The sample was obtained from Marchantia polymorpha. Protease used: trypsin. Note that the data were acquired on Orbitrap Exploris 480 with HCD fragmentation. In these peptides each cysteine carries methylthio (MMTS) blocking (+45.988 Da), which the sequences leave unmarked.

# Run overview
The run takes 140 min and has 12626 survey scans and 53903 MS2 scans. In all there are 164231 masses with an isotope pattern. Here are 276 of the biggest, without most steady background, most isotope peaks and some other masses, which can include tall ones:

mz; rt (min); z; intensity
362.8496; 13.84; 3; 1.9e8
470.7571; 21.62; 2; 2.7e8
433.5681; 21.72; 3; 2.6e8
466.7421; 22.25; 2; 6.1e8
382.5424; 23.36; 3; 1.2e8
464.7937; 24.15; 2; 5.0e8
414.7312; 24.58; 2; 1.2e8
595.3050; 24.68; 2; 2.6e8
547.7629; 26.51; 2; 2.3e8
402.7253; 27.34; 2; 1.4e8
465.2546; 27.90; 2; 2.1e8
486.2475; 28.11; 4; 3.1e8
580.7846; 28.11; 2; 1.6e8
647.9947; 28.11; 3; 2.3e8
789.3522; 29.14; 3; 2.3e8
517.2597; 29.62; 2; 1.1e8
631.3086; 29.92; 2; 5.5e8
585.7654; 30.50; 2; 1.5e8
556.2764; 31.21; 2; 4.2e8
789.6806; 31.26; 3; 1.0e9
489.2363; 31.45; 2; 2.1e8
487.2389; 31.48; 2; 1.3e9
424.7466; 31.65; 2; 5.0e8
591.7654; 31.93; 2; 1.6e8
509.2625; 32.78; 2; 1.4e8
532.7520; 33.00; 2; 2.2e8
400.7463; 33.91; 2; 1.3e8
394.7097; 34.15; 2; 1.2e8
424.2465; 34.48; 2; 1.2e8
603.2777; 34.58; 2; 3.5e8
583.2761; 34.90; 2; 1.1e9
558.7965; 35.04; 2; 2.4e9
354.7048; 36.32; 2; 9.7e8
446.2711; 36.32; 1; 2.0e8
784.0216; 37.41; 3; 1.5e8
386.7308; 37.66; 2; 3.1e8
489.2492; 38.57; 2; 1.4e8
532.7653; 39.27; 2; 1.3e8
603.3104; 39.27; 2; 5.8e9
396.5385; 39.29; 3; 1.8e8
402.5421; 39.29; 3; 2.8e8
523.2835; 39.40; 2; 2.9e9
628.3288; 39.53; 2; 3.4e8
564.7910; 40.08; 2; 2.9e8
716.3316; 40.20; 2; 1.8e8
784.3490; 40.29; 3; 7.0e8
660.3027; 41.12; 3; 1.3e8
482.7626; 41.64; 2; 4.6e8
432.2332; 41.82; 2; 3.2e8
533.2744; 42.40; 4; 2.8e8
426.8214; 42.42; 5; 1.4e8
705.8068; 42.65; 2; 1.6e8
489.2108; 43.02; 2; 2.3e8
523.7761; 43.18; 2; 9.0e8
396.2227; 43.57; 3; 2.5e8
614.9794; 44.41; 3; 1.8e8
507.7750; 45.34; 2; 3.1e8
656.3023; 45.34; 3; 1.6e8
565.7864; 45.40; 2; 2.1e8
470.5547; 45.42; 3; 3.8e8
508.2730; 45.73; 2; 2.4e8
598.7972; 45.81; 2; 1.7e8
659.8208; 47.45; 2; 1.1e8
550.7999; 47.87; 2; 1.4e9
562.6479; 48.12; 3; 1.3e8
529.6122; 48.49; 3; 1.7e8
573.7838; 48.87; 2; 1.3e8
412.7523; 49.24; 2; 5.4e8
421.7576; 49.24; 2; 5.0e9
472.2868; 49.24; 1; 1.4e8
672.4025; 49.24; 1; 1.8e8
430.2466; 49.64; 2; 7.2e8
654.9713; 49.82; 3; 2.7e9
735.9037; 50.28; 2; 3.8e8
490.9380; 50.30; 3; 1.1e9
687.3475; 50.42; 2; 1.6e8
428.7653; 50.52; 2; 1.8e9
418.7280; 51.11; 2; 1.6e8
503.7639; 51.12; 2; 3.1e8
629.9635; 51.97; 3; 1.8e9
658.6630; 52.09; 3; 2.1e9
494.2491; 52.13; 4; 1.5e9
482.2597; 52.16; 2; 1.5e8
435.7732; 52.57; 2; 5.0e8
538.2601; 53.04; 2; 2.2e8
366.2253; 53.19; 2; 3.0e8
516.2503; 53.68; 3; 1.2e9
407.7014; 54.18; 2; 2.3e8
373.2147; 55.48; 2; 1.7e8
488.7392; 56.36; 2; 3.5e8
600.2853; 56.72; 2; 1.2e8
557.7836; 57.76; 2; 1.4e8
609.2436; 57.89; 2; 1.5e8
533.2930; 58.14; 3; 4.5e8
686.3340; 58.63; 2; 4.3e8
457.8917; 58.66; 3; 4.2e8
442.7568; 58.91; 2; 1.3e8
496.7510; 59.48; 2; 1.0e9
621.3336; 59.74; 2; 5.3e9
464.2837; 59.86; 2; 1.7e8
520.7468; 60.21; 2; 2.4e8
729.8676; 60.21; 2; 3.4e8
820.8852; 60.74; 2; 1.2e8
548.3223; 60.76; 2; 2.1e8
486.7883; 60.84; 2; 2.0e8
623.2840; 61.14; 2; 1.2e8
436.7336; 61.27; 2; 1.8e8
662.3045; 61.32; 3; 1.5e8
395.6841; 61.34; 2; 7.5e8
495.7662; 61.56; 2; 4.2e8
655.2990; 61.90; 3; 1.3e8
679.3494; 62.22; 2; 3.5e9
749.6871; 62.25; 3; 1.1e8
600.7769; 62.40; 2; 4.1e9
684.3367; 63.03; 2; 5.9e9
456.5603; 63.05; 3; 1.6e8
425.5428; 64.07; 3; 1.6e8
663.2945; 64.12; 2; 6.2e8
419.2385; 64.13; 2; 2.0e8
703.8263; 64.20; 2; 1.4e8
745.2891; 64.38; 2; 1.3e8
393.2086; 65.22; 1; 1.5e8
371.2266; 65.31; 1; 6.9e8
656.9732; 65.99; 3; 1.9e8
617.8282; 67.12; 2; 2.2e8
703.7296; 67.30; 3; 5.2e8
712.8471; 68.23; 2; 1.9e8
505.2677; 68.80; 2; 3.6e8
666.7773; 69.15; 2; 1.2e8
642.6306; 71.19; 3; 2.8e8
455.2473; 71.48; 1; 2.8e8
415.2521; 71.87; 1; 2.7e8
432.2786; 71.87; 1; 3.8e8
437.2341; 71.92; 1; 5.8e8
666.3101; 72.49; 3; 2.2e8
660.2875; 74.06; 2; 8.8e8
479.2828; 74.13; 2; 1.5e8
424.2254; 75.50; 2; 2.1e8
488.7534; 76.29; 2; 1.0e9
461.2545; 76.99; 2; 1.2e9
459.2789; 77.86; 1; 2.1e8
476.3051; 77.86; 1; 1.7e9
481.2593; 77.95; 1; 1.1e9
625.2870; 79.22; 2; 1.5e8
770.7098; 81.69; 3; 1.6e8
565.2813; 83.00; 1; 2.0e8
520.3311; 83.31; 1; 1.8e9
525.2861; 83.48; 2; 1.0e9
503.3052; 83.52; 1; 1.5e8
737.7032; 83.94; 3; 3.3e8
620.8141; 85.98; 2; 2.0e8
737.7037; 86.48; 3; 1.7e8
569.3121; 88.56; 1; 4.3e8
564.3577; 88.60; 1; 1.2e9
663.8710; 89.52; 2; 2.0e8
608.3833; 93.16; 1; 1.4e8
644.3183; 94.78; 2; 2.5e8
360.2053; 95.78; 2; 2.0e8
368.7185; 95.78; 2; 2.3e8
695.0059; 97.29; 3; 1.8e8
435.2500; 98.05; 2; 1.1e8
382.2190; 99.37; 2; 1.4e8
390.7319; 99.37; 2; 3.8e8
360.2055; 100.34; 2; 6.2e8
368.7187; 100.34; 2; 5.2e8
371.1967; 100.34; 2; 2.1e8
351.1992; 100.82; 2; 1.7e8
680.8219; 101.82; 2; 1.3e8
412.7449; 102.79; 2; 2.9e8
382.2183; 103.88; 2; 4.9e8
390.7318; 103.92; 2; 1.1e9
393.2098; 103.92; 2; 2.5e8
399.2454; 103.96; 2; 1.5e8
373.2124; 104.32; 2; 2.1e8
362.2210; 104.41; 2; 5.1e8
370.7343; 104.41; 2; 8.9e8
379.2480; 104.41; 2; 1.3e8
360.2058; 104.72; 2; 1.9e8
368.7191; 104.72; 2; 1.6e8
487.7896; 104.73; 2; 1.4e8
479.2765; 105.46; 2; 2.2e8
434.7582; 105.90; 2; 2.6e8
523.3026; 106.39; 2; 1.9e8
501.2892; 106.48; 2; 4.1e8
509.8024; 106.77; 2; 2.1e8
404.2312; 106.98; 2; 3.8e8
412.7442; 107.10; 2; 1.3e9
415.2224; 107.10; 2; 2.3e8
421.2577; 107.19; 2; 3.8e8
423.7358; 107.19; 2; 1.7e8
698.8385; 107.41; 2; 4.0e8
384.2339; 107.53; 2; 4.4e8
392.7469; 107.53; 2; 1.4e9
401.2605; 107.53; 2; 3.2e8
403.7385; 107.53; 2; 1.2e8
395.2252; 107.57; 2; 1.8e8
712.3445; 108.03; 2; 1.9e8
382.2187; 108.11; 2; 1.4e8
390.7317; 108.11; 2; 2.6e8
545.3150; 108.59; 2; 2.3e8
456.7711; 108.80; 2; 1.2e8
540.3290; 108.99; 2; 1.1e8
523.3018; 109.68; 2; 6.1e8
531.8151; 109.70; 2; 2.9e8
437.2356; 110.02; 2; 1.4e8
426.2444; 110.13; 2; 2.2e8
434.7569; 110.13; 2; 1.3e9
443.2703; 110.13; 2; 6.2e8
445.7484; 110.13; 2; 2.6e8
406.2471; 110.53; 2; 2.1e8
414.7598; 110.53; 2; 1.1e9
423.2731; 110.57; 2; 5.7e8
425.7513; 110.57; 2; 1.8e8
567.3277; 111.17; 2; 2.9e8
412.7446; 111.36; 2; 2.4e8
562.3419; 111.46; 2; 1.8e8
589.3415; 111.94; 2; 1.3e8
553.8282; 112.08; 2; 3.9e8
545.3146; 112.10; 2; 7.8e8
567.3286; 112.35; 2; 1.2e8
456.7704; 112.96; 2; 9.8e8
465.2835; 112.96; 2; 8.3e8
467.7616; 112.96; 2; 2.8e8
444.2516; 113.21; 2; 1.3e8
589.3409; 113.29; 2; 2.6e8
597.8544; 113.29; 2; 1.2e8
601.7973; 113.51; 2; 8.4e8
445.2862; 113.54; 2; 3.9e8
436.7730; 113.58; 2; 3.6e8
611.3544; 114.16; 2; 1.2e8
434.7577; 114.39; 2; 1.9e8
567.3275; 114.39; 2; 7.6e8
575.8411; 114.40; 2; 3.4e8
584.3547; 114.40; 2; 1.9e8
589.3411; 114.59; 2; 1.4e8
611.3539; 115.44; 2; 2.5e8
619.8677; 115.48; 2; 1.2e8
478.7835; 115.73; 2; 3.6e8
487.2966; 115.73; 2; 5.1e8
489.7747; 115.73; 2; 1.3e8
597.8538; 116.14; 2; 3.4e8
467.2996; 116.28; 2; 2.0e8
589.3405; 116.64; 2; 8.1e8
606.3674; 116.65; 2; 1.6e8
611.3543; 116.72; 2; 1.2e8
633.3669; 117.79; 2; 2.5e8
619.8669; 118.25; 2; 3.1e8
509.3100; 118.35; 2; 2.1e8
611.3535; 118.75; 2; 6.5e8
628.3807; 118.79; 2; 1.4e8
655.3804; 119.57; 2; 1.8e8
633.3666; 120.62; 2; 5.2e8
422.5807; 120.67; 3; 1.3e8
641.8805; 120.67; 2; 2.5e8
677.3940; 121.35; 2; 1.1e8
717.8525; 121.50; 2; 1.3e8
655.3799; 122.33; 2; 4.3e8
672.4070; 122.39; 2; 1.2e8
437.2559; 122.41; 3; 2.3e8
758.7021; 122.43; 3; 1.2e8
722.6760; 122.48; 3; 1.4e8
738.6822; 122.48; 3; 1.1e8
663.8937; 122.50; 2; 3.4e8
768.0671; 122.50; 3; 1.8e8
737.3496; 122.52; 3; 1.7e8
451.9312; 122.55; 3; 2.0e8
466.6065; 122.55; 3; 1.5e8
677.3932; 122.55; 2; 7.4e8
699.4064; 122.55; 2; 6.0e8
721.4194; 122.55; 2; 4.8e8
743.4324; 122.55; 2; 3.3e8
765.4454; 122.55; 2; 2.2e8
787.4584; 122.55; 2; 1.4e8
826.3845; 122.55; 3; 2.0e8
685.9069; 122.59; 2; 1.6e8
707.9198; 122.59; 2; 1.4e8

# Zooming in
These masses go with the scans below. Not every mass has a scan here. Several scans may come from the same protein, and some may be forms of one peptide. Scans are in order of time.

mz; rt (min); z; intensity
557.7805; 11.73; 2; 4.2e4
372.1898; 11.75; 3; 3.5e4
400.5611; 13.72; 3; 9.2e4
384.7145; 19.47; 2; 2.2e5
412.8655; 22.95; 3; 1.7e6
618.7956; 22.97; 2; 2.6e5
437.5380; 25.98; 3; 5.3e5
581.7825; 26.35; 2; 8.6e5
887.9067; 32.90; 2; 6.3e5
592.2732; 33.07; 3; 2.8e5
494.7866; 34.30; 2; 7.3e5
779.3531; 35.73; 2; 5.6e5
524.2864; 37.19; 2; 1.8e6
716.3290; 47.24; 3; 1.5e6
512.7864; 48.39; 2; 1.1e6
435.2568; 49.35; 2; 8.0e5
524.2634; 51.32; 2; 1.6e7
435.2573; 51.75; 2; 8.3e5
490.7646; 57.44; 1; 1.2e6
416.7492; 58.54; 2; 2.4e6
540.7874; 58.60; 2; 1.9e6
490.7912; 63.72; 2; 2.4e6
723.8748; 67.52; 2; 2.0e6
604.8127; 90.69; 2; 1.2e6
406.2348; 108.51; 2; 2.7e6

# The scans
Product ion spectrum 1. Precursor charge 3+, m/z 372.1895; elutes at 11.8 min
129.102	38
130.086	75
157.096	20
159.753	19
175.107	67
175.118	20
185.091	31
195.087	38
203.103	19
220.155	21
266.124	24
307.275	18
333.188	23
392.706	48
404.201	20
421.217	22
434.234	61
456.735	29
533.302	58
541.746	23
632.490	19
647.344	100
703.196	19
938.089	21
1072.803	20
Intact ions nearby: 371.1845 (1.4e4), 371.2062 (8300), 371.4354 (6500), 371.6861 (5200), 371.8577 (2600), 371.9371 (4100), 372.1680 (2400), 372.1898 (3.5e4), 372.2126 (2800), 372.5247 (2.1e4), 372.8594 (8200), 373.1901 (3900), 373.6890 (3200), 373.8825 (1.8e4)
Top candidate: TTAGHNVTTGR - very strong
From: DCD domain-containing protein (Mp_1g14410, A0AAF6AQ39)
Ion assignments: a2 (175.107) | y1 (175.118) | b2-H2O (185.091) | internal-GH (195.087) | b2 (203.103) | internal-AGH (266.124) | y3 (333.188) | y7^2+ (392.706) | y8^2+ (421.217) | y4 (434.234) | y9^2+ (456.735) | y5 (533.302) | y6 (647.344)

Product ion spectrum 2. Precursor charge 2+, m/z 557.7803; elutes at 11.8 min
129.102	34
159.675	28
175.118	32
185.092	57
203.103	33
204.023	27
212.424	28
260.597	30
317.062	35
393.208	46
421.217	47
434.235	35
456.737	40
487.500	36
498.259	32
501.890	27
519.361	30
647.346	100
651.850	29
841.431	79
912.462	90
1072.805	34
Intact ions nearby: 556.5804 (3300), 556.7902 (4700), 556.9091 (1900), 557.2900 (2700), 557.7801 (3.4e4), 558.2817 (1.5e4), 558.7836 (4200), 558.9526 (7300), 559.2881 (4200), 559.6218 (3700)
Same neutral mass as scan 1, at another charge and at about the same time. Shared peaks include scan 1's b2, y1, y4, y6, y8^2+ and y9^2+.
Top candidate: TTAGHNVTTGR - very strong
From: DCD domain-containing protein (Mp_1g14410, A0AAF6AQ39)
Ion assignments: y1 (175.118) | b2-H2O (185.092) | b2 (203.103) | y8^2+ (421.217) | y4 (434.235) | y9^2+ (456.737) | y10-H2O^2+ (498.259) | y6 (647.346) | y8 (841.431) | y9 (912.462)

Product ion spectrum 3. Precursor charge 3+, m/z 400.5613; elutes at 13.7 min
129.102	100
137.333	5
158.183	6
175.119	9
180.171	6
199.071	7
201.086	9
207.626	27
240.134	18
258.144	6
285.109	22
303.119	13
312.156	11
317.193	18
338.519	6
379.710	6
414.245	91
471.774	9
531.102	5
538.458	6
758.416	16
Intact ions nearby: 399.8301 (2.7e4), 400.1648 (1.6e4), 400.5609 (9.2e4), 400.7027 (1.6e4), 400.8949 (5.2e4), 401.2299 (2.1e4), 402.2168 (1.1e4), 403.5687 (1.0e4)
Top candidate: KEALSEKPAAR - very strong
From: Pre-mRNA-splicing factor SLU7 (AXG93_154s1060, A0A176VJV7)
Ion assignments: y1 (175.119) | internal-EA (201.086) | y4^2+ (207.626) | b2-H2O (240.134) | b2 (258.144) | b3-NH3 (312.156) | y3 (317.193) | y7^2+ (379.710) | y4 (414.245) | y9^2+ (471.774) | y7 (758.416)

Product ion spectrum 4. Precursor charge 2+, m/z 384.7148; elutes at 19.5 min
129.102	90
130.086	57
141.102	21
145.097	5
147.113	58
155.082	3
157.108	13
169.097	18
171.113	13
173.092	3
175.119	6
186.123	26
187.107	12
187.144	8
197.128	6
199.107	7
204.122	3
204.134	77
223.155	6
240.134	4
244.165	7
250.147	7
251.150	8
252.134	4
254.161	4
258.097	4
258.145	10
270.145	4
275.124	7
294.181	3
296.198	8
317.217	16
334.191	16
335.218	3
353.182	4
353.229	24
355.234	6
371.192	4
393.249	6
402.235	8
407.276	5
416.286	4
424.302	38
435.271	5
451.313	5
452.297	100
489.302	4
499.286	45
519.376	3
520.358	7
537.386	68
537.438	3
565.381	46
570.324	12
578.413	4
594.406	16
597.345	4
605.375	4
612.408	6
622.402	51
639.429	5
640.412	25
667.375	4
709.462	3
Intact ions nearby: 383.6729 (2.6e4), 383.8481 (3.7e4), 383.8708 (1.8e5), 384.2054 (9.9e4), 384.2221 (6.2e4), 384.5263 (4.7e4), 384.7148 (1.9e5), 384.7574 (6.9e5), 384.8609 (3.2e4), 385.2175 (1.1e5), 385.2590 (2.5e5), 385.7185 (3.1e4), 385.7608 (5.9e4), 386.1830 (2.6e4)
Top candidate: TPAPPSAK - moderate
From: Nuclear pore complex protein NUP1 (Mp_3g05990, A0AAF6AXW0), if the peptide is right
Ion assignments: y1-H2O (129.102) | y1-NH3 (130.086) | y1 (147.113) | a2 (171.113) | b2 (199.107) | y5^2+ (250.147) | b3-H2O (252.134) | b3 (270.145) | y7^2+ (334.191) | internal-APPS (353.182) | y4 (402.235) | y5 (499.286) | y6 (570.324) | y7 (667.375)
Another precursor seems to contribute: RPVVIGK, charge 2, m/z 384.76; its peaks: y2 (204.134) | b2 (254.161) | y3 (317.217) | b3 (353.229) | y4 (416.286) | b4 (452.297) | b5 (565.381) | y6 (612.408) | b6 (622.402)

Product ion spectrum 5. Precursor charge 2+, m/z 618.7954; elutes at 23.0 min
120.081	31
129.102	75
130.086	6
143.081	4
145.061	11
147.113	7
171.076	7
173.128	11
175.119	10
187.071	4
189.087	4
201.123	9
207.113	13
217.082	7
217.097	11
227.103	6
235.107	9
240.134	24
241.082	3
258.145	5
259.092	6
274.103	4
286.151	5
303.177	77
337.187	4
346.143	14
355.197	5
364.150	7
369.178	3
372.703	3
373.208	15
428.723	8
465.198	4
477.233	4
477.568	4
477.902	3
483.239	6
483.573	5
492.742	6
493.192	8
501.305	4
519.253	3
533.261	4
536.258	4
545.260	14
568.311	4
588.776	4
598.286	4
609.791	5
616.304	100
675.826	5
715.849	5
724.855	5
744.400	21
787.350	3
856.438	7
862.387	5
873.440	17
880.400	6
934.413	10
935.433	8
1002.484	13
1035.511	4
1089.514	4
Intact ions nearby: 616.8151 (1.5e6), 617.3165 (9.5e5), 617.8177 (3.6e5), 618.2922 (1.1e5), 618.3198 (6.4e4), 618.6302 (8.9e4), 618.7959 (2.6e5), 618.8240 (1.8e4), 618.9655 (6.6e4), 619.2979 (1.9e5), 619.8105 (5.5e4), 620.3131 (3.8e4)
Top candidate: FSEEKPTDQR - very strong
From: Dolichyl-diphosphooligosaccharide--protein glycosyltransferase 48 kDa subunit (Mp_1g00830, A0AAF6AK28)
Ion assignments: imm(F) (120.081) | y1 (175.119) | internal-SE-CO (189.087) | a2 (207.113) | internal-SE (217.082) | b2-H2O (217.097) | b2 (235.107) | internal-EK-H2O (240.134) | internal-EE-H2O (241.082) | internal-EK (258.145) | internal-EE (259.092) | y2-NH3 (286.151) | y2 (303.177) | internal-EKP-H2O (337.187) | b3-H2O (346.143) | internal-EKP (355.197) | b3 (364.150) | y6^2+ (372.703) | a4 (465.198) | y8-H2O^2+ (492.742) | b4 (493.192) | y4 (519.253) | y9-H2O^2+ (536.258) | y9^2+ (545.260) | parent-H2O^2+ (609.791) | y5 (616.304) | y6 (744.400) | y7 (873.440) | b8 (934.413) | y8 (1002.484) | y9 (1089.514)

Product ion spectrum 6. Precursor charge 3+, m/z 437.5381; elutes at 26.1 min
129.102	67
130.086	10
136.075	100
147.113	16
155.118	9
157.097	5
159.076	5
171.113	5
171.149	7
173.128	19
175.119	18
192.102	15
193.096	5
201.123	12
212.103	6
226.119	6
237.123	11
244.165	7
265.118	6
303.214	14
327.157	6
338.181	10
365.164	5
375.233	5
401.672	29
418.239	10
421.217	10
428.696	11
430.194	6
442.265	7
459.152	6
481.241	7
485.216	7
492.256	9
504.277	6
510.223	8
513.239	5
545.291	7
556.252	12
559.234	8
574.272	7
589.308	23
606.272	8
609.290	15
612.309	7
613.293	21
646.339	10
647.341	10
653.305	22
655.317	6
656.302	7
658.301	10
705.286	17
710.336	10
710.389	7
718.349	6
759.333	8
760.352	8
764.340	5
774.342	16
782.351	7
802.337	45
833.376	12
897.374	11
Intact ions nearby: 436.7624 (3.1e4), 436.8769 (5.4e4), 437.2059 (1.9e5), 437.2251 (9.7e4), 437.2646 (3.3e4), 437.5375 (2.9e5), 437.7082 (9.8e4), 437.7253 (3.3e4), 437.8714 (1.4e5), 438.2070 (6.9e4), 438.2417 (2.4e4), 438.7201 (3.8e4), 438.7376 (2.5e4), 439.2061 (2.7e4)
Top candidate: VGEKDEPAM[Oxidation]YR - very strong
From: Dolichyl-diphosphooligosaccharide--protein glycosyltransferase 48 kDa subunit (Mp_1g00830, A0AAF6AK28)
Ion assignments: a2 (129.102) | imm(Y) (136.075) | b2 (157.097) | y1 (175.119) | y5^2+ (327.157) | y2 (338.181) | y3-CH4SO (421.217) | internal-GEKD (430.194) | y8-CH4SO^2+ (481.241) | y3 (485.216) | y4-CH4SO (492.256) | y8^2+ (513.239) | y4 (556.252) | y10-CH4SO^2+ (574.272) | y5-CH4SO (589.308) | y10^2+ (606.272) | y5 (653.305) | b6 (658.301) | y6-CH4SO (718.349) | y6-H2O (764.340) | y6 (782.351) | y7-CH4SO (833.376) | y7 (897.374)

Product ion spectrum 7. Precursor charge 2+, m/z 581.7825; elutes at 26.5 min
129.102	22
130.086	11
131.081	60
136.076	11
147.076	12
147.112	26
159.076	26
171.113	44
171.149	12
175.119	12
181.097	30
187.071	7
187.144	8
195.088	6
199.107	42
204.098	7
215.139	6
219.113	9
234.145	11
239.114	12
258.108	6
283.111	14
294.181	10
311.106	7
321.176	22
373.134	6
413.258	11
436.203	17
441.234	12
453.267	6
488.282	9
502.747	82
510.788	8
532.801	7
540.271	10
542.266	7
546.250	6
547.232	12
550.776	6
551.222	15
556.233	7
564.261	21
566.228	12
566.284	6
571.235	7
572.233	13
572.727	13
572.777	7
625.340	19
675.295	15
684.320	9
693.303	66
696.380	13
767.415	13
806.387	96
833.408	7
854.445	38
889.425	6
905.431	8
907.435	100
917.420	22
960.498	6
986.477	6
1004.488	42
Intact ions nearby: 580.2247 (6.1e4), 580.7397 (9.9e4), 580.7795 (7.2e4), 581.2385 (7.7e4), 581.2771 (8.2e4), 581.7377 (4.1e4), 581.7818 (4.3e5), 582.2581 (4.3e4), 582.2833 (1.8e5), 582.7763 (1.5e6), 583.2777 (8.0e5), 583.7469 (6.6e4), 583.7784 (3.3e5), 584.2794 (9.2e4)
Top candidate: SAPTIEQDSSK - very strong
From: Nuclear pore complex protein NUP1 (Mp_3g05990, A0AAF6AXW0)
Ion assignments: y1-H2O (129.102) | y1-NH3 (130.086) | a2 (131.081) | y1 (147.112) | b2 (159.076) | internal-PT-CO (171.113) | internal-PT-H2O (181.097) | internal-TI-CO (187.144) | internal-PT (199.107) | internal-TI (215.139) | y2 (234.145) | internal-EQ (258.108) | y3 (321.176) | internal-EQD (373.134) | y4 (436.203) | internal-PTIE (441.234) | y9^2+ (502.747) | y5-H2O (546.250) | y5-NH3 (547.232) | y5 (564.261) | parent-H2O^2+ (572.777) | y6-H2O (675.295) | internal-PTIEQD (684.320) | y6 (693.303) | y7 (806.387) | y8-H2O (889.425) | y8 (907.435) | y9-H2O (986.477) | y9 (1004.488)
Another precursor seems to contribute: M[Oxidation]YSAAHEAIR, charge 2, m/z 582.78; its peaks: y1 (175.119) | b2 (311.106) | y4 (488.282) | y5 (625.340) | y6 (696.380) | y7 (767.415) | y8 (854.445)

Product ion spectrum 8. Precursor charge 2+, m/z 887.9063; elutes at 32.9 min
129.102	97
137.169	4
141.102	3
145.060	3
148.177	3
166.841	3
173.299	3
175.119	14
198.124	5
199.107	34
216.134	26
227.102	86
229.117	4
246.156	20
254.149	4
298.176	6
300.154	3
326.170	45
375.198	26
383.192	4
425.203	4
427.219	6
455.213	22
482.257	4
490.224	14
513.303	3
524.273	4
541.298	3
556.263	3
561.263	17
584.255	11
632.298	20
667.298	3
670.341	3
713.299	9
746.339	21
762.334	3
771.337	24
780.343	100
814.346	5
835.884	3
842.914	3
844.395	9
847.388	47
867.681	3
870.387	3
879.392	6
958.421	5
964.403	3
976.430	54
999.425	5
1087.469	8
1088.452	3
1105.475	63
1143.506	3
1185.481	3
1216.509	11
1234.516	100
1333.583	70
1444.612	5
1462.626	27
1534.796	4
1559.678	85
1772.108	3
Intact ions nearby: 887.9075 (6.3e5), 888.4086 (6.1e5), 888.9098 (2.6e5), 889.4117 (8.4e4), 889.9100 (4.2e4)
Top candidate: SKPEVEEETNAADEAR - very strong
From: C3H1-type domain-containing protein (AXG93_1278s1110, A0A176WS34)
Ion assignments: y1 (175.119) | b2-H2O (198.124) | b2-NH3 (199.107) | b2 (216.134) | internal-PE (227.102) | internal-EV (229.117) | y2 (246.156) | internal-PEV (326.170) | y3 (375.198) | b4-NH3 (425.203) | internal-PEVE (455.213) | y4 (490.224) | a5 (513.303) | b5-NH3 (524.273) | b5 (541.298) | y5 (561.263) | internal-PEVEE (584.255) | y6 (632.298) | y12^2+ (667.298) | b6 (670.341) | internal-PEVEEE (713.299) | y7 (746.339) | y14-H2O^2+ (771.337) | y14^2+ (780.343) | y15-NH3^2+ (835.884) | y15^2+ (844.395) | y8 (847.388) | parent-NH3^2+ (879.392) | y9-H2O (958.421) | y9 (976.430) | y10-H2O (1087.469) | y10-NH3 (1088.452) | y10 (1105.475) | b10 (1143.506) | y11-H2O (1216.509) | y11 (1234.516) | y12 (1333.583) | y13-H2O (1444.612) | y13 (1462.626) | y14 (1559.678)

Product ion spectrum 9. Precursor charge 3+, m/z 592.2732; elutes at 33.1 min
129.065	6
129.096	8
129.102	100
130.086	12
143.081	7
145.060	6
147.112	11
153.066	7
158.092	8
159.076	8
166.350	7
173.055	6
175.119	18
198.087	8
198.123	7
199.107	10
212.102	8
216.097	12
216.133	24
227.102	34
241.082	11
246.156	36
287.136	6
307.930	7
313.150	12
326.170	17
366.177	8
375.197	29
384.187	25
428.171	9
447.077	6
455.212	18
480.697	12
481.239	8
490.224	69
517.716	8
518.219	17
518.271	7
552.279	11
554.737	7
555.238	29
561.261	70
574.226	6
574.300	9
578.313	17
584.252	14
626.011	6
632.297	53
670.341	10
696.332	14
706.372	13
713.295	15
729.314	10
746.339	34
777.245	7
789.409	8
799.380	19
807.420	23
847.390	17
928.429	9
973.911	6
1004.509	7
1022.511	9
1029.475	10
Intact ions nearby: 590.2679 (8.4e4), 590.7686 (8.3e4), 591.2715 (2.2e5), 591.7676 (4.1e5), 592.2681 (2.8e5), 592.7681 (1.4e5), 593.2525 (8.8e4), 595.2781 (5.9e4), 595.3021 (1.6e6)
The same neutral mass as scan 8, in a different charge state and at about the same time. Shared peaks include scan 8's y1, y2, y3, y4, y5, y6, y7 and y8.
Top candidate: SKPEVEEETNAADEAR - very strong
From: C3H1-type domain-containing protein (AXG93_1278s1110, A0A176WS34)
Ion assignments: internal-AA (143.081) | y1-NH3 (158.092) | y1 (175.119) | internal-TN-H2O (198.087) | b2-H2O (198.123) | b2-NH3 (199.107) | internal-TN (216.097) | b2 (216.133) | internal-PE (227.102) | y2 (246.156) | internal-TNA (287.136) | internal-PEV (326.170) | y3 (375.197) | internal-PEVE (455.212) | y4 (490.224) | y5 (561.261) | internal-PEVEE (584.252) | y6 (632.297) | b6 (670.341) | internal-PEVEEE (713.295) | y7-NH3 (729.314) | y7 (746.339) | b7 (799.380) | y8 (847.390) | b8 (928.429) | b9 (1029.475)

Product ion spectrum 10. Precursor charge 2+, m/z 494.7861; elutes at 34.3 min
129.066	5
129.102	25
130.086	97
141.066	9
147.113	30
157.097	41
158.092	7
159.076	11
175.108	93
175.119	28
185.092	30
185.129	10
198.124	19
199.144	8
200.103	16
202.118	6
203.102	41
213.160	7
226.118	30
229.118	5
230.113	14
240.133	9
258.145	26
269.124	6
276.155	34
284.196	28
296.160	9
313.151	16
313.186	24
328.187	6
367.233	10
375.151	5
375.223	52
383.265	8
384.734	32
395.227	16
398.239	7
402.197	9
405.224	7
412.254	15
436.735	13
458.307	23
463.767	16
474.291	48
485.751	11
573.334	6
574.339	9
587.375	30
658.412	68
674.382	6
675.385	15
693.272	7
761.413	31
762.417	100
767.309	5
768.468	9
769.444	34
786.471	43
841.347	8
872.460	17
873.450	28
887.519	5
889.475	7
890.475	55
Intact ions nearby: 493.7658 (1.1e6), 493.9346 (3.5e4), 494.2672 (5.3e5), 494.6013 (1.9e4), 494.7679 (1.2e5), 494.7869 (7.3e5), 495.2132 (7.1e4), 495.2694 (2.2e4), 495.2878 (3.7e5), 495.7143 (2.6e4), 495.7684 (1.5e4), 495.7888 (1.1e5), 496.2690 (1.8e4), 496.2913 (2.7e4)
Top candidate: TTQAIVVEK - very strong
From: RuBisCO large subunit-binding protein subunit alpha, chloroplastic (AXG93_509s1240, A0A176WBB0)
Ion assignments: y1-H2O (129.102) | y1-NH3 (130.086) | y1 (147.113) | a2 (175.108) | b2-H2O (185.092) | internal-AI (185.129) | internal-VV (199.144) | internal-QA (200.103) | internal-TQ-CO (202.118) | b2 (203.102) | internal-IV (213.160) | internal-VE (229.118) | internal-TQ (230.113) | y2-H2O (258.145) | y2 (276.155) | internal-AIV (284.196) | b3-H2O (313.151) | internal-QAI (313.186) | internal-VVE (328.187) | y3 (375.223) | internal-AIVV (383.265) | y7-H2O^2+ (384.734) | b4 (402.197) | internal-QAIV (412.254) | y4 (474.291) | y5 (587.375) | y6 (658.412) | y7-H2O (768.468) | y7-NH3 (769.444) | y7 (786.471) | y8 (887.519)

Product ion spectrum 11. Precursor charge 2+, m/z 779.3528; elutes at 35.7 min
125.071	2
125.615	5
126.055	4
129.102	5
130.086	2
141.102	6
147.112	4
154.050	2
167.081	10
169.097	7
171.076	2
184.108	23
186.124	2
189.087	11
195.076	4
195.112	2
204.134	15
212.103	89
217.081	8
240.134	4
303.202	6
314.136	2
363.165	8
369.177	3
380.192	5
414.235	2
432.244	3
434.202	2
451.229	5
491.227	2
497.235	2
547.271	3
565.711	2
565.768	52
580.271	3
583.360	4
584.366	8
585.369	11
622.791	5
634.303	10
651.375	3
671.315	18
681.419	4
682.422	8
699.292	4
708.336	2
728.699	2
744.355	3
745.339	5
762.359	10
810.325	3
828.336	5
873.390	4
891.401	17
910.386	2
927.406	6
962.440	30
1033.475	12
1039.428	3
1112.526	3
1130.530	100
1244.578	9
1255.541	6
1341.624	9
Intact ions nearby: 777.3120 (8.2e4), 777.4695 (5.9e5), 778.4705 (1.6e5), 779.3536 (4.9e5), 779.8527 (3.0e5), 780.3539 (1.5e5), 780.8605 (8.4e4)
Top candidate: SEPNPAAEQSDEVGK - very strong
From: C3H1-type domain-containing protein (AXG93_1278s1110, A0A176WS34)
Ion assignments: y1-H2O (129.102) | y1-NH3 (130.086) | internal-PA-CO (141.102) | y1 (147.112) | internal-PA (169.097) | internal-PN-CO (184.108) | y2-H2O (186.124) | a2 (189.087) | y2 (204.134) | internal-PN (212.103) | b2 (217.081) | internal-PAA (240.134) | y3 (303.202) | b3 (314.136) | internal-PAAE (369.177) | internal-PNPA (380.192) | y4-H2O (414.235) | y4 (432.244) | internal-PNPAA (451.229) | internal-PAAEQ (497.235) | y5 (547.271) | y11^2+ (565.768) | internal-PNPAAE (580.271) | y12^2+ (622.791) | y6 (634.303) | y13^2+ (671.315) | y7-H2O (744.355) | y7-NH3 (745.339) | y7 (762.359) | y8-H2O (873.390) | y8 (891.401) | y9 (962.440) | y10 (1033.475) | y11-H2O (1112.526) | y11 (1130.530) | y12 (1244.578) | y13 (1341.624)

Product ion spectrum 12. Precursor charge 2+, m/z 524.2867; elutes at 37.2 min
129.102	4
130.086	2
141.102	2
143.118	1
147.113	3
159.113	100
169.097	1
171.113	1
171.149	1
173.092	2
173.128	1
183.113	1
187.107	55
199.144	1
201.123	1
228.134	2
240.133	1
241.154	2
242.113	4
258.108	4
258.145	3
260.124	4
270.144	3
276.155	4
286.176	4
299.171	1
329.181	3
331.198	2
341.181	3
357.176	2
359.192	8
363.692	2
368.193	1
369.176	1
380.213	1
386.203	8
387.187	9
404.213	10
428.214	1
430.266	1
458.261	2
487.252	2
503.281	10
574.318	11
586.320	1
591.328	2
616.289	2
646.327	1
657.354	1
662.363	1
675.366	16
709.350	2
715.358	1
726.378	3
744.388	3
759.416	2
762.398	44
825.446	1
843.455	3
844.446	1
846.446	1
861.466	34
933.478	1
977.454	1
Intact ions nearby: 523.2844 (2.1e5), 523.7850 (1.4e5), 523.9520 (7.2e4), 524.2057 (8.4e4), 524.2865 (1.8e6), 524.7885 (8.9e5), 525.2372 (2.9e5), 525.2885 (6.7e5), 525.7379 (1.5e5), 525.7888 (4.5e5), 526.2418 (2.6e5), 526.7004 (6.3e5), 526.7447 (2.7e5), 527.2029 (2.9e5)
Top candidate: SVVSTAVQEK - very strong
From: Nuclear pore complex protein NUP1 (Mp_3g05990, A0AAF6AXW0)
Ion assignments: y1-H2O (129.102) | y1-NH3 (130.086) | internal-AV-CO (143.118) | y1 (147.113) | a2 (159.113) | b2-H2O (169.097) | internal-AV (171.113) | internal-VV-CO (171.149) | internal-TA (173.092) | b2 (187.107) | internal-VV (199.144) | internal-VQ (228.134) | internal-STA-H2O (242.113) | internal-QE (258.108) | y2-H2O (258.145) | internal-STA (260.124) | y2 (276.155) | b3 (286.176) | internal-AVQ (299.171) | y6-H2O^2+ (329.181) | internal-VQE (357.176) | internal-VSTA (359.192) | y3-H2O (386.203) | y3-NH3 (387.187) | y3 (404.213) | internal-AVQE (428.214) | y4 (503.281) | y5 (574.318) | y6-H2O (657.354) | y6 (675.366) | y7-H2O (744.388) | y7 (762.398) | y8-H2O (843.455) | y8-NH3 (844.446) | y8 (861.466)

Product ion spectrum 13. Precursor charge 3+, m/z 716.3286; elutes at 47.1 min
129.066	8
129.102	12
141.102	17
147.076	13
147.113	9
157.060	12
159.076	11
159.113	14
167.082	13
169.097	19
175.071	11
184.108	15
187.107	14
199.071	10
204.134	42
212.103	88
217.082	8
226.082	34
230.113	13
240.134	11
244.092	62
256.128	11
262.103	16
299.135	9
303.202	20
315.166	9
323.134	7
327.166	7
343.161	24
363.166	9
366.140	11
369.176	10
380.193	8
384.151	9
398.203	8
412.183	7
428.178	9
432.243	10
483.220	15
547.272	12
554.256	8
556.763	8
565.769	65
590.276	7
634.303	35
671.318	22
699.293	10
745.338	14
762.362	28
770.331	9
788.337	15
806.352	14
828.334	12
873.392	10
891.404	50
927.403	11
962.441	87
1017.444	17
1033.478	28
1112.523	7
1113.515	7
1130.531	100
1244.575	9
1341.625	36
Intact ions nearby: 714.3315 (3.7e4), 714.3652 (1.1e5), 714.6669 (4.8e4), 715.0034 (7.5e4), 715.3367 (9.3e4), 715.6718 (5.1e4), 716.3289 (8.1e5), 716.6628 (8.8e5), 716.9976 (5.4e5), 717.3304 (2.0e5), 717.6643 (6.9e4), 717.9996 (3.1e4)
Compared with scan 11, this peptide measures about 589.27 Da heavier. The peaks in common include that scan's y8, y9, y10, y11, y11^2+, y12, y13 and y13^2+. Moved by the same mass: that scan's b2 to 806.352 (b9 here).
Top candidate: SSSVSAASEPNPAAEQSDEVGK - very strong
From: C3H1-type domain-containing protein (AXG93_1278s1110, A0A176WS34)
Ion assignments: y1-H2O (129.102) | internal-PA-CO (141.102) | a2 (147.076) | y1 (147.113) | b2-H2O (157.060) | internal-SA (159.076) | internal-PA (169.097) | b2 (175.071) | internal-PN-CO (184.108) | y2-NH3 (187.107) | internal-SE-H2O (199.071) | y2 (204.134) | internal-PN (212.103) | internal-SE (217.082) | internal-SAA (230.113) | internal-PAA (240.134) | b3-H2O (244.092) | b3 (262.103) | y3 (303.202) | b4-H2O (343.161) | internal-PAAE (369.176) | internal-PNPA (380.193) | internal-SEPN (428.178) | y4 (432.243) | y5 (547.272) | y11-H2O^2+ (556.763) | y11^2+ (565.769) | b7 (590.276) | y6 (634.303) | y13^2+ (671.318) | y7-NH3 (745.338) | y7 (762.362) | b9-H2O (788.337) | b9 (806.352) | y8-H2O (873.392) | y8 (891.404) | y9 (962.441) | b11 (1017.444) | y10 (1033.478) | y11-H2O (1112.523) | y11 (1130.531) | y12 (1244.575) | y13 (1341.625)

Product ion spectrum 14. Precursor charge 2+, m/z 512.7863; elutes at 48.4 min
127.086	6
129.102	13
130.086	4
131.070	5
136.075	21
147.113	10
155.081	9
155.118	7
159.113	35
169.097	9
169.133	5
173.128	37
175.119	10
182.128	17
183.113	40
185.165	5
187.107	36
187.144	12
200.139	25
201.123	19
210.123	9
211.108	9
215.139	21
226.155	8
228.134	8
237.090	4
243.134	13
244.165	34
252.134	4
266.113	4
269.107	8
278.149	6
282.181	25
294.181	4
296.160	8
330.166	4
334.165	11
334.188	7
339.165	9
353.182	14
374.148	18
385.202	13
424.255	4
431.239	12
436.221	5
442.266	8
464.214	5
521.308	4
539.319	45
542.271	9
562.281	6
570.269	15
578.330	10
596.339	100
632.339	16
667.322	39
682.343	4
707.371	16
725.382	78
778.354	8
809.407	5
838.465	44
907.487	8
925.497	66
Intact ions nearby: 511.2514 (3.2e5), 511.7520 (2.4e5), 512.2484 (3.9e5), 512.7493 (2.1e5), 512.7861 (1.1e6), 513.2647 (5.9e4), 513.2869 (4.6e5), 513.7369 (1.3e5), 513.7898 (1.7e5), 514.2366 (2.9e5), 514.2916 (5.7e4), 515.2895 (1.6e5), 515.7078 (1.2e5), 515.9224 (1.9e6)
Top candidate: VSLEGPPTPK - very strong
From: Nuclear pore complex protein NUP1 (Mp_3g05990, A0AAF6AXW0)
Ion assignments: internal-GP-CO (127.086) | y1-H2O (129.102) | y1-NH3 (130.086) | y1 (147.113) | internal-GP (155.081) | a2 (159.113) | b2-H2O (169.097) | internal-SL-CO (173.128) | internal-SL-H2O (183.113) | b2 (187.107) | internal-SL (201.123) | internal-LE-CO (215.139) | y2-H2O (226.155) | internal-LE (243.134) | y2 (244.165) | internal-GPP (252.134) | internal-PPT-H2O (278.149) | b3-H2O (282.181) | internal-PPT (296.160) | internal-SLE (330.166) | internal-GPPT (353.182) | y4-H2O (424.255) | y4 (442.266) | y5-H2O (521.308) | y5 (539.319) | y6-H2O (578.330) | y6 (596.339) | y7-H2O (707.371) | y7 (725.382) | y8 (838.465) | y9-H2O (907.487) | y9 (925.497)

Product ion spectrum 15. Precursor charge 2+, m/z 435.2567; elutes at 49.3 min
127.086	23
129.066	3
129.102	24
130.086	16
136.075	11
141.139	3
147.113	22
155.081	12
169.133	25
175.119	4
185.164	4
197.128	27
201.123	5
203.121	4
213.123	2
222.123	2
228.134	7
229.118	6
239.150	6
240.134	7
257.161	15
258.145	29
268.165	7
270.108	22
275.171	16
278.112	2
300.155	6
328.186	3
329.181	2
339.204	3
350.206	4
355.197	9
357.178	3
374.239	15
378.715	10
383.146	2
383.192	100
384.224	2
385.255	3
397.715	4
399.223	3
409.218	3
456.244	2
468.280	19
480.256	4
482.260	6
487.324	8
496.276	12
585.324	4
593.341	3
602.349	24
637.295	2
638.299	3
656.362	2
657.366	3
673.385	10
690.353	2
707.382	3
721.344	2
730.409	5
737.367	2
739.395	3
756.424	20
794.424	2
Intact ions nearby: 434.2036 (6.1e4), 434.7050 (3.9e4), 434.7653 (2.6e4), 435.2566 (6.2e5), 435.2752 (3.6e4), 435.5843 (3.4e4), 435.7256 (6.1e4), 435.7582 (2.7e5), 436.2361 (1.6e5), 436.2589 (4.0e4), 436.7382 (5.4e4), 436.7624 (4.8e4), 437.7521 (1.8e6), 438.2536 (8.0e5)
Top candidate: [Delta:H(2)C(2)]-LGADIVQK - strong
From: RuBisCO large subunit-binding protein subunit alpha, chloroplastic (AXG93_509s1240, A0A176WBB0)
Ion assignments: internal-GA (129.066) | y1-H2O (129.102) | y1-NH3 (130.086) | y1 (147.113) | a2 (169.133) | b2 (197.128) | internal-DI-CO (201.123) | internal-VQ (228.134) | internal-DI (229.118) | y2-H2O (257.161) | y2-NH3 (258.145) | b3 (268.165) | y2 (275.171) | internal-ADI (300.155) | internal-DIV (328.186) | a4 (355.197) | internal-GADI (357.178) | y3 (374.239) | b4 (383.192) | internal-ADIV (399.223) | internal-DIVQ (456.244) | a5 (468.280) | y4 (487.324) | b5 (496.276) | y5-NH3 (585.324) | y5 (602.349) | y6-NH3 (656.362) | y6 (673.385) | y7 (730.409)

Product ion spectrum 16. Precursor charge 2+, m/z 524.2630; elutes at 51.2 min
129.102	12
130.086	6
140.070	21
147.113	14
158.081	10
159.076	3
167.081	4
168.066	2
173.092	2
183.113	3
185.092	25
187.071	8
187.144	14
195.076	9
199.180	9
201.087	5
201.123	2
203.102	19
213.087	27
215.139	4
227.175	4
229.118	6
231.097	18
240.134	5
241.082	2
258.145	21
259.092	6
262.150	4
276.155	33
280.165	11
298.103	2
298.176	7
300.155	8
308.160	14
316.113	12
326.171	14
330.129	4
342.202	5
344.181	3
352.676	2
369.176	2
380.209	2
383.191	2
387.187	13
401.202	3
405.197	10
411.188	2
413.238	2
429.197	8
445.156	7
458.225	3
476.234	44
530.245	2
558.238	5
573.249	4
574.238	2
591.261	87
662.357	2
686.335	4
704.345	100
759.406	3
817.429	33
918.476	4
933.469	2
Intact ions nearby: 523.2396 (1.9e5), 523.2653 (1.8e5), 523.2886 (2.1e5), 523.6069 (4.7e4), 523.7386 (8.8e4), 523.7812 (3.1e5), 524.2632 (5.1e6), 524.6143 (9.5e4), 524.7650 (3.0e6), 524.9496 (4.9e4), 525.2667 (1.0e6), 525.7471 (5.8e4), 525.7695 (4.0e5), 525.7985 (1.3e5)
Top candidate: ETILDAEEK - very strong
From: RuBisCO large subunit-binding protein subunit alpha, chloroplastic (AXG93_509s1240, A0A176WBB0)
Ion assignments: y1-H2O (129.102) | y1-NH3 (130.086) | y1 (147.113) | internal-DA-CO (159.076) | internal-AE-CO (173.092) | internal-DA (187.071) | internal-TI-CO (187.144) | internal-IL-CO (199.180) | internal-AE (201.087) | internal-LD-CO (201.123) | a2 (203.102) | b2-H2O (213.087) | internal-TI (215.139) | internal-IL (227.175) | internal-LD (229.118) | b2 (231.097) | internal-EE-H2O (241.082) | y2-H2O (258.145) | internal-EE (259.092) | y2 (276.155) | internal-DAE-H2O (298.103) | internal-LDA (300.155) | internal-DAE (316.113) | b3-H2O (326.171) | internal-AEE (330.129) | internal-ILD (342.202) | b3 (344.181) | y6^2+ (352.676) | y3-H2O (387.187) | y3 (405.197) | internal-ILDA (413.238) | internal-LDAE (429.197) | internal-DAEE (445.156) | y4-H2O (458.225) | y4 (476.234) | y5-H2O (573.249) | y5-NH3 (574.238) | y5 (591.261) | y6-H2O (686.335) | y6 (704.345) | y7 (817.429) | y8 (918.476)

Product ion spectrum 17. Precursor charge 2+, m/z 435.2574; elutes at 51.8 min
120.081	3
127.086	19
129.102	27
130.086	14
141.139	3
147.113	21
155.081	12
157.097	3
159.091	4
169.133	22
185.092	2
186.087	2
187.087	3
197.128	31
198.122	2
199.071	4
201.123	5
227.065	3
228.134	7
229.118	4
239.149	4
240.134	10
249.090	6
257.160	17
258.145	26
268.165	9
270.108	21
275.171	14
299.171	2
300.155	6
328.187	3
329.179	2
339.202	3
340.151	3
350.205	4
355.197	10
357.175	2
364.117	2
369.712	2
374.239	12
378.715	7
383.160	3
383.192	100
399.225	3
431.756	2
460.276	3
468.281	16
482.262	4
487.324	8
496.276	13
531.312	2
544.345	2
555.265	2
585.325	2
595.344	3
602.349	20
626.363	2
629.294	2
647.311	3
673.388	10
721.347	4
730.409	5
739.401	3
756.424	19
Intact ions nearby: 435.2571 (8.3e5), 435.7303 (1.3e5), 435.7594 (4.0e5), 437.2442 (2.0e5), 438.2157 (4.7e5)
Same precursor as scan 15, but 2 min later. Shared peaks include scan 15's b5, y1, y2, y3, y4, y5, y6 and y7.
Top candidate: [Delta:H(2)C(2)]-LGADIVQK - strong
From: RuBisCO large subunit-binding protein subunit alpha, chloroplastic (AXG93_509s1240, A0A176WBB0)
Ion assignments: y1-H2O (129.102) | y1-NH3 (130.086) | y1 (147.113) | a2 (169.133) | b2 (197.128) | internal-DI-CO (201.123) | internal-VQ (228.134) | internal-DI (229.118) | y2-H2O (257.160) | y2-NH3 (258.145) | b3 (268.165) | y2 (275.171) | internal-ADI (300.155) | internal-DIV (328.187) | a4 (355.197) | internal-GADI (357.175) | y3 (374.239) | b4 (383.192) | internal-ADIV (399.225) | a5 (468.281) | y4 (487.324) | b5 (496.276) | y5-NH3 (585.325) | b6 (595.344) | y5 (602.349) | y6 (673.388) | y7 (730.409)

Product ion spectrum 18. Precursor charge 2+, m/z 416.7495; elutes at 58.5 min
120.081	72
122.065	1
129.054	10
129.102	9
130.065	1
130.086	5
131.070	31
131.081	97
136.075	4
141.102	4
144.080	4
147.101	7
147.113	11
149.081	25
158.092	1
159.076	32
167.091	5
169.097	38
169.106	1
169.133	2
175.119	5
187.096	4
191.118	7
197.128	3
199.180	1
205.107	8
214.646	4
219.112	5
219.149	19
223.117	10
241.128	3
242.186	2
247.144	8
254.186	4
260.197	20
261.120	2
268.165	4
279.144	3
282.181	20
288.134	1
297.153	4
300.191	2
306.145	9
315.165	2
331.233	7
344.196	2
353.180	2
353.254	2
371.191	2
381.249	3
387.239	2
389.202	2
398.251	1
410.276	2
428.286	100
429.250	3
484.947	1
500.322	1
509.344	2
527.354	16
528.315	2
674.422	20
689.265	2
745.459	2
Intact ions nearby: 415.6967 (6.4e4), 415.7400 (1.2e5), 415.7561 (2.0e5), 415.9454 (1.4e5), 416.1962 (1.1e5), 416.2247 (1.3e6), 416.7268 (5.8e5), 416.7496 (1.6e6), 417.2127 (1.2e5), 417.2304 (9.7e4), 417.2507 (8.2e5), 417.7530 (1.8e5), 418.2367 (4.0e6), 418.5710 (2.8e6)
Top candidate: SAFVPAIK - very strong
From: RuBisCO large subunit-binding protein subunit alpha, chloroplastic (AXG93_509s1240, A0A176WBB0)
Ion assignments: imm(F) (120.081) | y1-H2O (129.102) | y1-NH3 (130.086) | a2 (131.081) | internal-PA-CO (141.102) | y1 (147.113) | b2 (159.076) | internal-PA (169.097) | internal-VP-CO (169.133) | internal-AF-CO (191.118) | internal-VP (197.128) | y4^2+ (214.646) | internal-AF (219.112) | internal-FV-CO (219.149) | y2-H2O (242.186) | internal-FV (247.144) | y2 (260.197) | internal-VPA (268.165) | internal-PAI (282.181) | b3-H2O (288.134) | b3 (306.145) | y3 (331.233) | internal-FVP (344.196) | internal-VPAI (381.249) | y4-H2O (410.276) | y4 (428.286) | y5 (527.354) | y6 (674.422) | y7 (745.459)

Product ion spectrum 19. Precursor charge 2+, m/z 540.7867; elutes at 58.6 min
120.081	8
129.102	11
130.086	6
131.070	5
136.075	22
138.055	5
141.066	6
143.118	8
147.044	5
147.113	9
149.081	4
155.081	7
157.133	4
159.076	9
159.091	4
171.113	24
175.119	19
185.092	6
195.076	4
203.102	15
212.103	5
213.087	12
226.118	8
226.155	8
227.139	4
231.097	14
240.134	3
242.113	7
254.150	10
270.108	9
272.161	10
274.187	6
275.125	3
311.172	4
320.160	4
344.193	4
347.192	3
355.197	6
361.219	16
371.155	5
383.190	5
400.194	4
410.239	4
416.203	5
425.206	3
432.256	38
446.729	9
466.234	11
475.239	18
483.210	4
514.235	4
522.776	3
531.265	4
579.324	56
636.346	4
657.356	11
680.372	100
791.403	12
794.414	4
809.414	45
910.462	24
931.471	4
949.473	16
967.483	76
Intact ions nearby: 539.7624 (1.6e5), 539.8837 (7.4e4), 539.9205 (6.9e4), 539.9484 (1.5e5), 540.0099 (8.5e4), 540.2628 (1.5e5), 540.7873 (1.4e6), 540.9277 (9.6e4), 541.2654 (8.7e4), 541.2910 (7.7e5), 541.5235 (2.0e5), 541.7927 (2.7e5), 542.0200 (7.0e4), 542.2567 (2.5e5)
Top candidate: LGTETFASVR - very strong
From: starch synthase (AXG93_4085s1320, A0A176WHZ6)
Ion assignments: imm(F) (120.081) | internal-GT-H2O (141.066) | a2 (143.118) | internal-GT (159.076) | b2 (171.113) | y1 (175.119) | internal-TE-CO (203.102) | internal-TE-H2O (213.087) | internal-TE (231.097) | b3-H2O (254.150) | b3 (272.161) | y2 (274.187) | internal-TFA (320.160) | y3-NH3 (344.193) | y3 (361.219) | b4-H2O (383.190) | y4 (432.256) | y8-H2O^2+ (446.729) | y9-H2O^2+ (475.239) | y5 (579.324) | y6 (680.372) | y7-H2O (791.403) | y7 (809.414) | y8 (910.462) | y9-H2O (949.473) | y9 (967.483)

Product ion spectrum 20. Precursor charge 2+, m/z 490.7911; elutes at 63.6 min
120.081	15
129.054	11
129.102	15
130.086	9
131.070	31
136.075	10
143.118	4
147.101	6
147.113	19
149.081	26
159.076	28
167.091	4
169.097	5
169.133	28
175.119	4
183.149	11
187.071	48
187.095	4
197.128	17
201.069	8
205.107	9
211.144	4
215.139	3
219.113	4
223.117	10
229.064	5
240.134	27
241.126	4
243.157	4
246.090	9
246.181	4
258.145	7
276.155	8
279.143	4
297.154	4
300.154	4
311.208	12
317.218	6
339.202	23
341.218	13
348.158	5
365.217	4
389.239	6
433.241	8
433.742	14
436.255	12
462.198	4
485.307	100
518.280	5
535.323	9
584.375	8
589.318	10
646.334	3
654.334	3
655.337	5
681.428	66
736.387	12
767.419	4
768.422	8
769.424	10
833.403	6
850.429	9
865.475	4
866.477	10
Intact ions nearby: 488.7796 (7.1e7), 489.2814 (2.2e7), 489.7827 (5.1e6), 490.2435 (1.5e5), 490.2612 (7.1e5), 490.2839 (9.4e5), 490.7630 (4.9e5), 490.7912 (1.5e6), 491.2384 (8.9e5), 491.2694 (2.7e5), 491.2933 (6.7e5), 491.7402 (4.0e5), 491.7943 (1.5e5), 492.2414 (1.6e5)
Top candidate: DALPVPAAVK - very strong
From: C3H1-type domain-containing protein (AXG93_1278s1110, A0A176WS34)
Ion assignments: y1-H2O (129.102) | y1-NH3 (130.086) | y1 (147.113) | a2 (159.076) | b2 (187.071) | internal-PAA (240.134) | y5^2+ (243.157) | y2 (246.181) | b3 (300.154) | y3 (317.218) | internal-VPAA (339.202) | y7^2+ (341.218) | internal-PVPA (365.217) | internal-PVPAA (436.255) | y5 (485.307) | internal-PVPAAV (535.323) | y6 (584.375) | y7 (681.428)

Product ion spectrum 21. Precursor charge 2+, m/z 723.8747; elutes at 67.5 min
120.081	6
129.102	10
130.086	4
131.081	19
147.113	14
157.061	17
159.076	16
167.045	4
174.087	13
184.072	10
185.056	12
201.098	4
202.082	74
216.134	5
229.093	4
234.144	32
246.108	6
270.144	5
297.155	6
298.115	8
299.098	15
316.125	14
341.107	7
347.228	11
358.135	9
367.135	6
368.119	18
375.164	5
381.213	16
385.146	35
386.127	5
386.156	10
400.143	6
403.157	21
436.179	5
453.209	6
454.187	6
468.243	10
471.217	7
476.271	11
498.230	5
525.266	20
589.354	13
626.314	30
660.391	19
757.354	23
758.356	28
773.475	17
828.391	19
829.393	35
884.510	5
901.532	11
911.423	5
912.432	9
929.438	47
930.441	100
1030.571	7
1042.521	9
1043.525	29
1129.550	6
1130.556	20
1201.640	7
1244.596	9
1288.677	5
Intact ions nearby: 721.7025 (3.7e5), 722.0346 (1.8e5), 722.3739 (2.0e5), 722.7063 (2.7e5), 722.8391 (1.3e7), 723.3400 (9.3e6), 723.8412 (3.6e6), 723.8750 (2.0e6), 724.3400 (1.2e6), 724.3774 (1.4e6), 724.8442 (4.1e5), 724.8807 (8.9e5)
Top candidate: SASGNEQLALELSK - very strong
From: Dolichyl-diphosphooligosaccharide--protein glycosyltransferase 48 kDa subunit (Mp_1g00830, A0AAF6AK28)
Ion assignments: y1-H2O (129.102) | y1-NH3 (130.086) | a2 (131.081) | y1 (147.113) | b2 (159.076) | y2-H2O (216.134) | y2 (234.144) | b3 (246.108) | y3 (347.228) | b5-NH3 (400.143) | y4 (476.271) | y5 (589.354) | y6 (660.391) | y7 (773.475) | y8-NH3 (884.510) | y8 (901.532) | y9 (1030.571) | y11 (1201.640) | y12 (1288.677)
Another precursor seems to contribute: SNNSITAMTGSFSK, charge 2, m/z 722.84; its peaks: b2 (202.082) | b3 (316.125) | y3 (381.213) | b4 (403.157) | y4 (468.243) | y5 (525.266) | y6 (626.314) | y7 (757.354) | y8 (828.391) | y9 (929.438) | y10 (1042.521) | y11 (1129.550)

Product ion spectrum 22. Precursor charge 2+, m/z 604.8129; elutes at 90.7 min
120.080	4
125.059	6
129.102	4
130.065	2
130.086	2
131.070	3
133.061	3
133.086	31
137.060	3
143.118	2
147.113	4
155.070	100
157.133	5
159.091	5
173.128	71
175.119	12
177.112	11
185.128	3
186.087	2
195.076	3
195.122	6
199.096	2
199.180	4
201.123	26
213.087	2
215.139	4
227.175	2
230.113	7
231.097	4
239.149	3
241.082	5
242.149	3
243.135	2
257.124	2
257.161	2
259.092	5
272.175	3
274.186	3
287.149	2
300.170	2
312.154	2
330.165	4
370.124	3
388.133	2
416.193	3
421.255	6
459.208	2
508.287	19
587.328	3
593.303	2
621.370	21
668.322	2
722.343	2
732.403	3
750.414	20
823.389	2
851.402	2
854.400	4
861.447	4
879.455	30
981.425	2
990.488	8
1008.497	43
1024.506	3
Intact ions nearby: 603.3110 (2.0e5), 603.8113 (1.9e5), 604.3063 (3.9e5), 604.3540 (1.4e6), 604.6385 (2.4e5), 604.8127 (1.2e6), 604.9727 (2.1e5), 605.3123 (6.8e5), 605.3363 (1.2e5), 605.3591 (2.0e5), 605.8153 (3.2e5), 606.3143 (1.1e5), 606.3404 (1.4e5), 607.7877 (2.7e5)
Top candidate: SLEEELSFVR - very strong
From: Nuclear pore complex protein NUP1 (Mp_3g05990, A0AAF6AXW0)
Ion assignments: imm(F) (120.080) | a2 (173.128) | y1 (175.119) | b2 (201.123) | internal-LE-CO (215.139) | internal-EE-CO (231.097) | internal-EE-H2O (241.082) | internal-LE (243.135) | y2-NH3 (257.161) | internal-EE (259.092) | y2 (274.186) | b3-H2O (312.154) | b3 (330.165) | internal-EEE-H2O (370.124) | internal-EEE (388.133) | y3 (421.255) | b4 (459.208) | y4 (508.287) | y5 (621.370) | y6-H2O (732.403) | y6 (750.414) | y7-H2O (861.447) | y7 (879.455) | y8-H2O (990.488) | y8 (1008.497)

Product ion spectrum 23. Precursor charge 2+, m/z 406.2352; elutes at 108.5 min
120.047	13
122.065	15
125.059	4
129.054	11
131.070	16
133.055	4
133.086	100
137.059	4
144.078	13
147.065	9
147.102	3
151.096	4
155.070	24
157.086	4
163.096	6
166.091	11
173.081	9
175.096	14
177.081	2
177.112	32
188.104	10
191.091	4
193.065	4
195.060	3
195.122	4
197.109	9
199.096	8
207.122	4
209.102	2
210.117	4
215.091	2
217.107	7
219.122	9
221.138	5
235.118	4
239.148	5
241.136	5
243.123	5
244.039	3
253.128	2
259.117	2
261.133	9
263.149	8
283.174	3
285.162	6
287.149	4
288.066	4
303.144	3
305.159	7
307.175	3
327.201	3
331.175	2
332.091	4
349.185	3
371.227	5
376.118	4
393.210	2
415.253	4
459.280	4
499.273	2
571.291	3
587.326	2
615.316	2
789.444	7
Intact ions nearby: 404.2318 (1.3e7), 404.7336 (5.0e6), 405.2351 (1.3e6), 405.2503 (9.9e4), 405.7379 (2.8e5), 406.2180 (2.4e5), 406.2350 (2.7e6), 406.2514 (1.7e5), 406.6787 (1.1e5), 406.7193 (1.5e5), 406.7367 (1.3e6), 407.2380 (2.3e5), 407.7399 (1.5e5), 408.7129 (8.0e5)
Top candidate: not identified

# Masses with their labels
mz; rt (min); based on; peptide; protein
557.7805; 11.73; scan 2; TTAGHNVTTGR; DCD domain-containing protein (A0AAF6AQ39)
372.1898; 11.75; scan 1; TTAGHNVTTGR; DCD domain-containing protein (A0AAF6AQ39)
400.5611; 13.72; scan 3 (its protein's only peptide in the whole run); KEALSEKPAAR; Pre-mRNA-splicing factor SLU7 (A0A176VJV7) (rests on one peptide)
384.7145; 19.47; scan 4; TPAPPSAK (uncertain); Nuclear pore complex protein NUP1 (A0AAF6AXW0), if the peptide is right
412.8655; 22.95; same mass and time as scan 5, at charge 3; FSEEKPTDQR; Dolichyl-diphosphooligosaccharide--protein glycosyltransferase 48 kDa subunit (A0AAF6AK28)
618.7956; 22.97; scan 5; FSEEKPTDQR; Dolichyl-diphosphooligosaccharide--protein glycosyltransferase 48 kDa subunit (A0AAF6AK28)
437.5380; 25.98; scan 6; VGEKDEPAM[Oxidation]YR; Dolichyl-diphosphooligosaccharide--protein glycosyltransferase 48 kDa subunit (A0AAF6AK28)
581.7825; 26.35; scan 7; SAPTIEQDSSK; Nuclear pore complex protein NUP1 (A0AAF6AXW0)
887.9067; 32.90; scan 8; SKPEVEEETNAADEAR; C3H1-type domain-containing protein (A0A176WS34)
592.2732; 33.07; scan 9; SKPEVEEETNAADEAR; C3H1-type domain-containing protein (A0A176WS34)
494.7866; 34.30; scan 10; TTQAIVVEK; RuBisCO large subunit-binding protein subunit alpha, chloroplastic (A0A176WBB0)
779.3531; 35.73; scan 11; SEPNPAAEQSDEVGK; C3H1-type domain-containing protein (A0A176WS34)
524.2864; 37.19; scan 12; SVVSTAVQEK; Nuclear pore complex protein NUP1 (A0AAF6AXW0)
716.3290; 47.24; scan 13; SSSVSAASEPNPAAEQSDEVGK; C3H1-type domain-containing protein (A0A176WS34)
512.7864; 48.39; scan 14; VSLEGPPTPK; Nuclear pore complex protein NUP1 (A0AAF6AXW0)
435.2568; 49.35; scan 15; [Delta:H(2)C(2)]-LGADIVQK; RuBisCO large subunit-binding protein subunit alpha, chloroplastic (A0A176WBB0)
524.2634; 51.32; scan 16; ETILDAEEK; RuBisCO large subunit-binding protein subunit alpha, chloroplastic (A0A176WBB0)
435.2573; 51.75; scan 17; [Delta:H(2)C(2)]-LGADIVQK; RuBisCO large subunit-binding protein subunit alpha, chloroplastic (A0A176WBB0)
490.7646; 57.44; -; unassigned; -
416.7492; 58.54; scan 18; SAFVPAIK; RuBisCO large subunit-binding protein subunit alpha, chloroplastic (A0A176WBB0)
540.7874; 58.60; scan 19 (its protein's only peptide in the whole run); LGTETFASVR; starch synthase (A0A176WHZ6) (rests on one peptide)
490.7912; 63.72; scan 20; DALPVPAAVK; C3H1-type domain-containing protein (A0A176WS34)
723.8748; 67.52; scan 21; SASGNEQLALELSK; Dolichyl-diphosphooligosaccharide--protein glycosyltransferase 48 kDa subunit (A0AAF6AK28)
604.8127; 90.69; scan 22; SLEEELSFVR; Nuclear pore complex protein NUP1 (A0AAF6AXW0)
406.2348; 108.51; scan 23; unassigned; -

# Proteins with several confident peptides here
- Scans 5, 6 and 21: 3 peptides of Dolichyl-diphosphooligosaccharide--protein glycosyltransferase 48 kDa subunit (Mp_1g00830, A0AAF6AK28). These scans cover residues 24-33, 270-283 and 302-312 of its 437 residues.
- Scans 7, 12, 14 and 22: 4 peptides of Nuclear pore complex protein NUP1 (Mp_3g05990, A0AAF6AXW0). These scans cover residues 492-501, 538-547, 768-777 and 1024-1034 of its 1419 residues. Scan 4 may belong here too.
- Scans 8, 9, 11, 13 and 20: 4 peptides of C3H1-type domain-containing protein (AXG93_1278s1110, A0A176WS34). These scans cover residues 12-27, 52-73 and 142-151 of its 783 residues.
- Scans 10, 15, 16, 17 and 18: 4 peptides of RuBisCO large subunit-binding protein subunit alpha, chloroplastic (AXG93_509s1240, A0A176WBB0). These scans cover residues 486-510 and 581-589 of its 605 residues.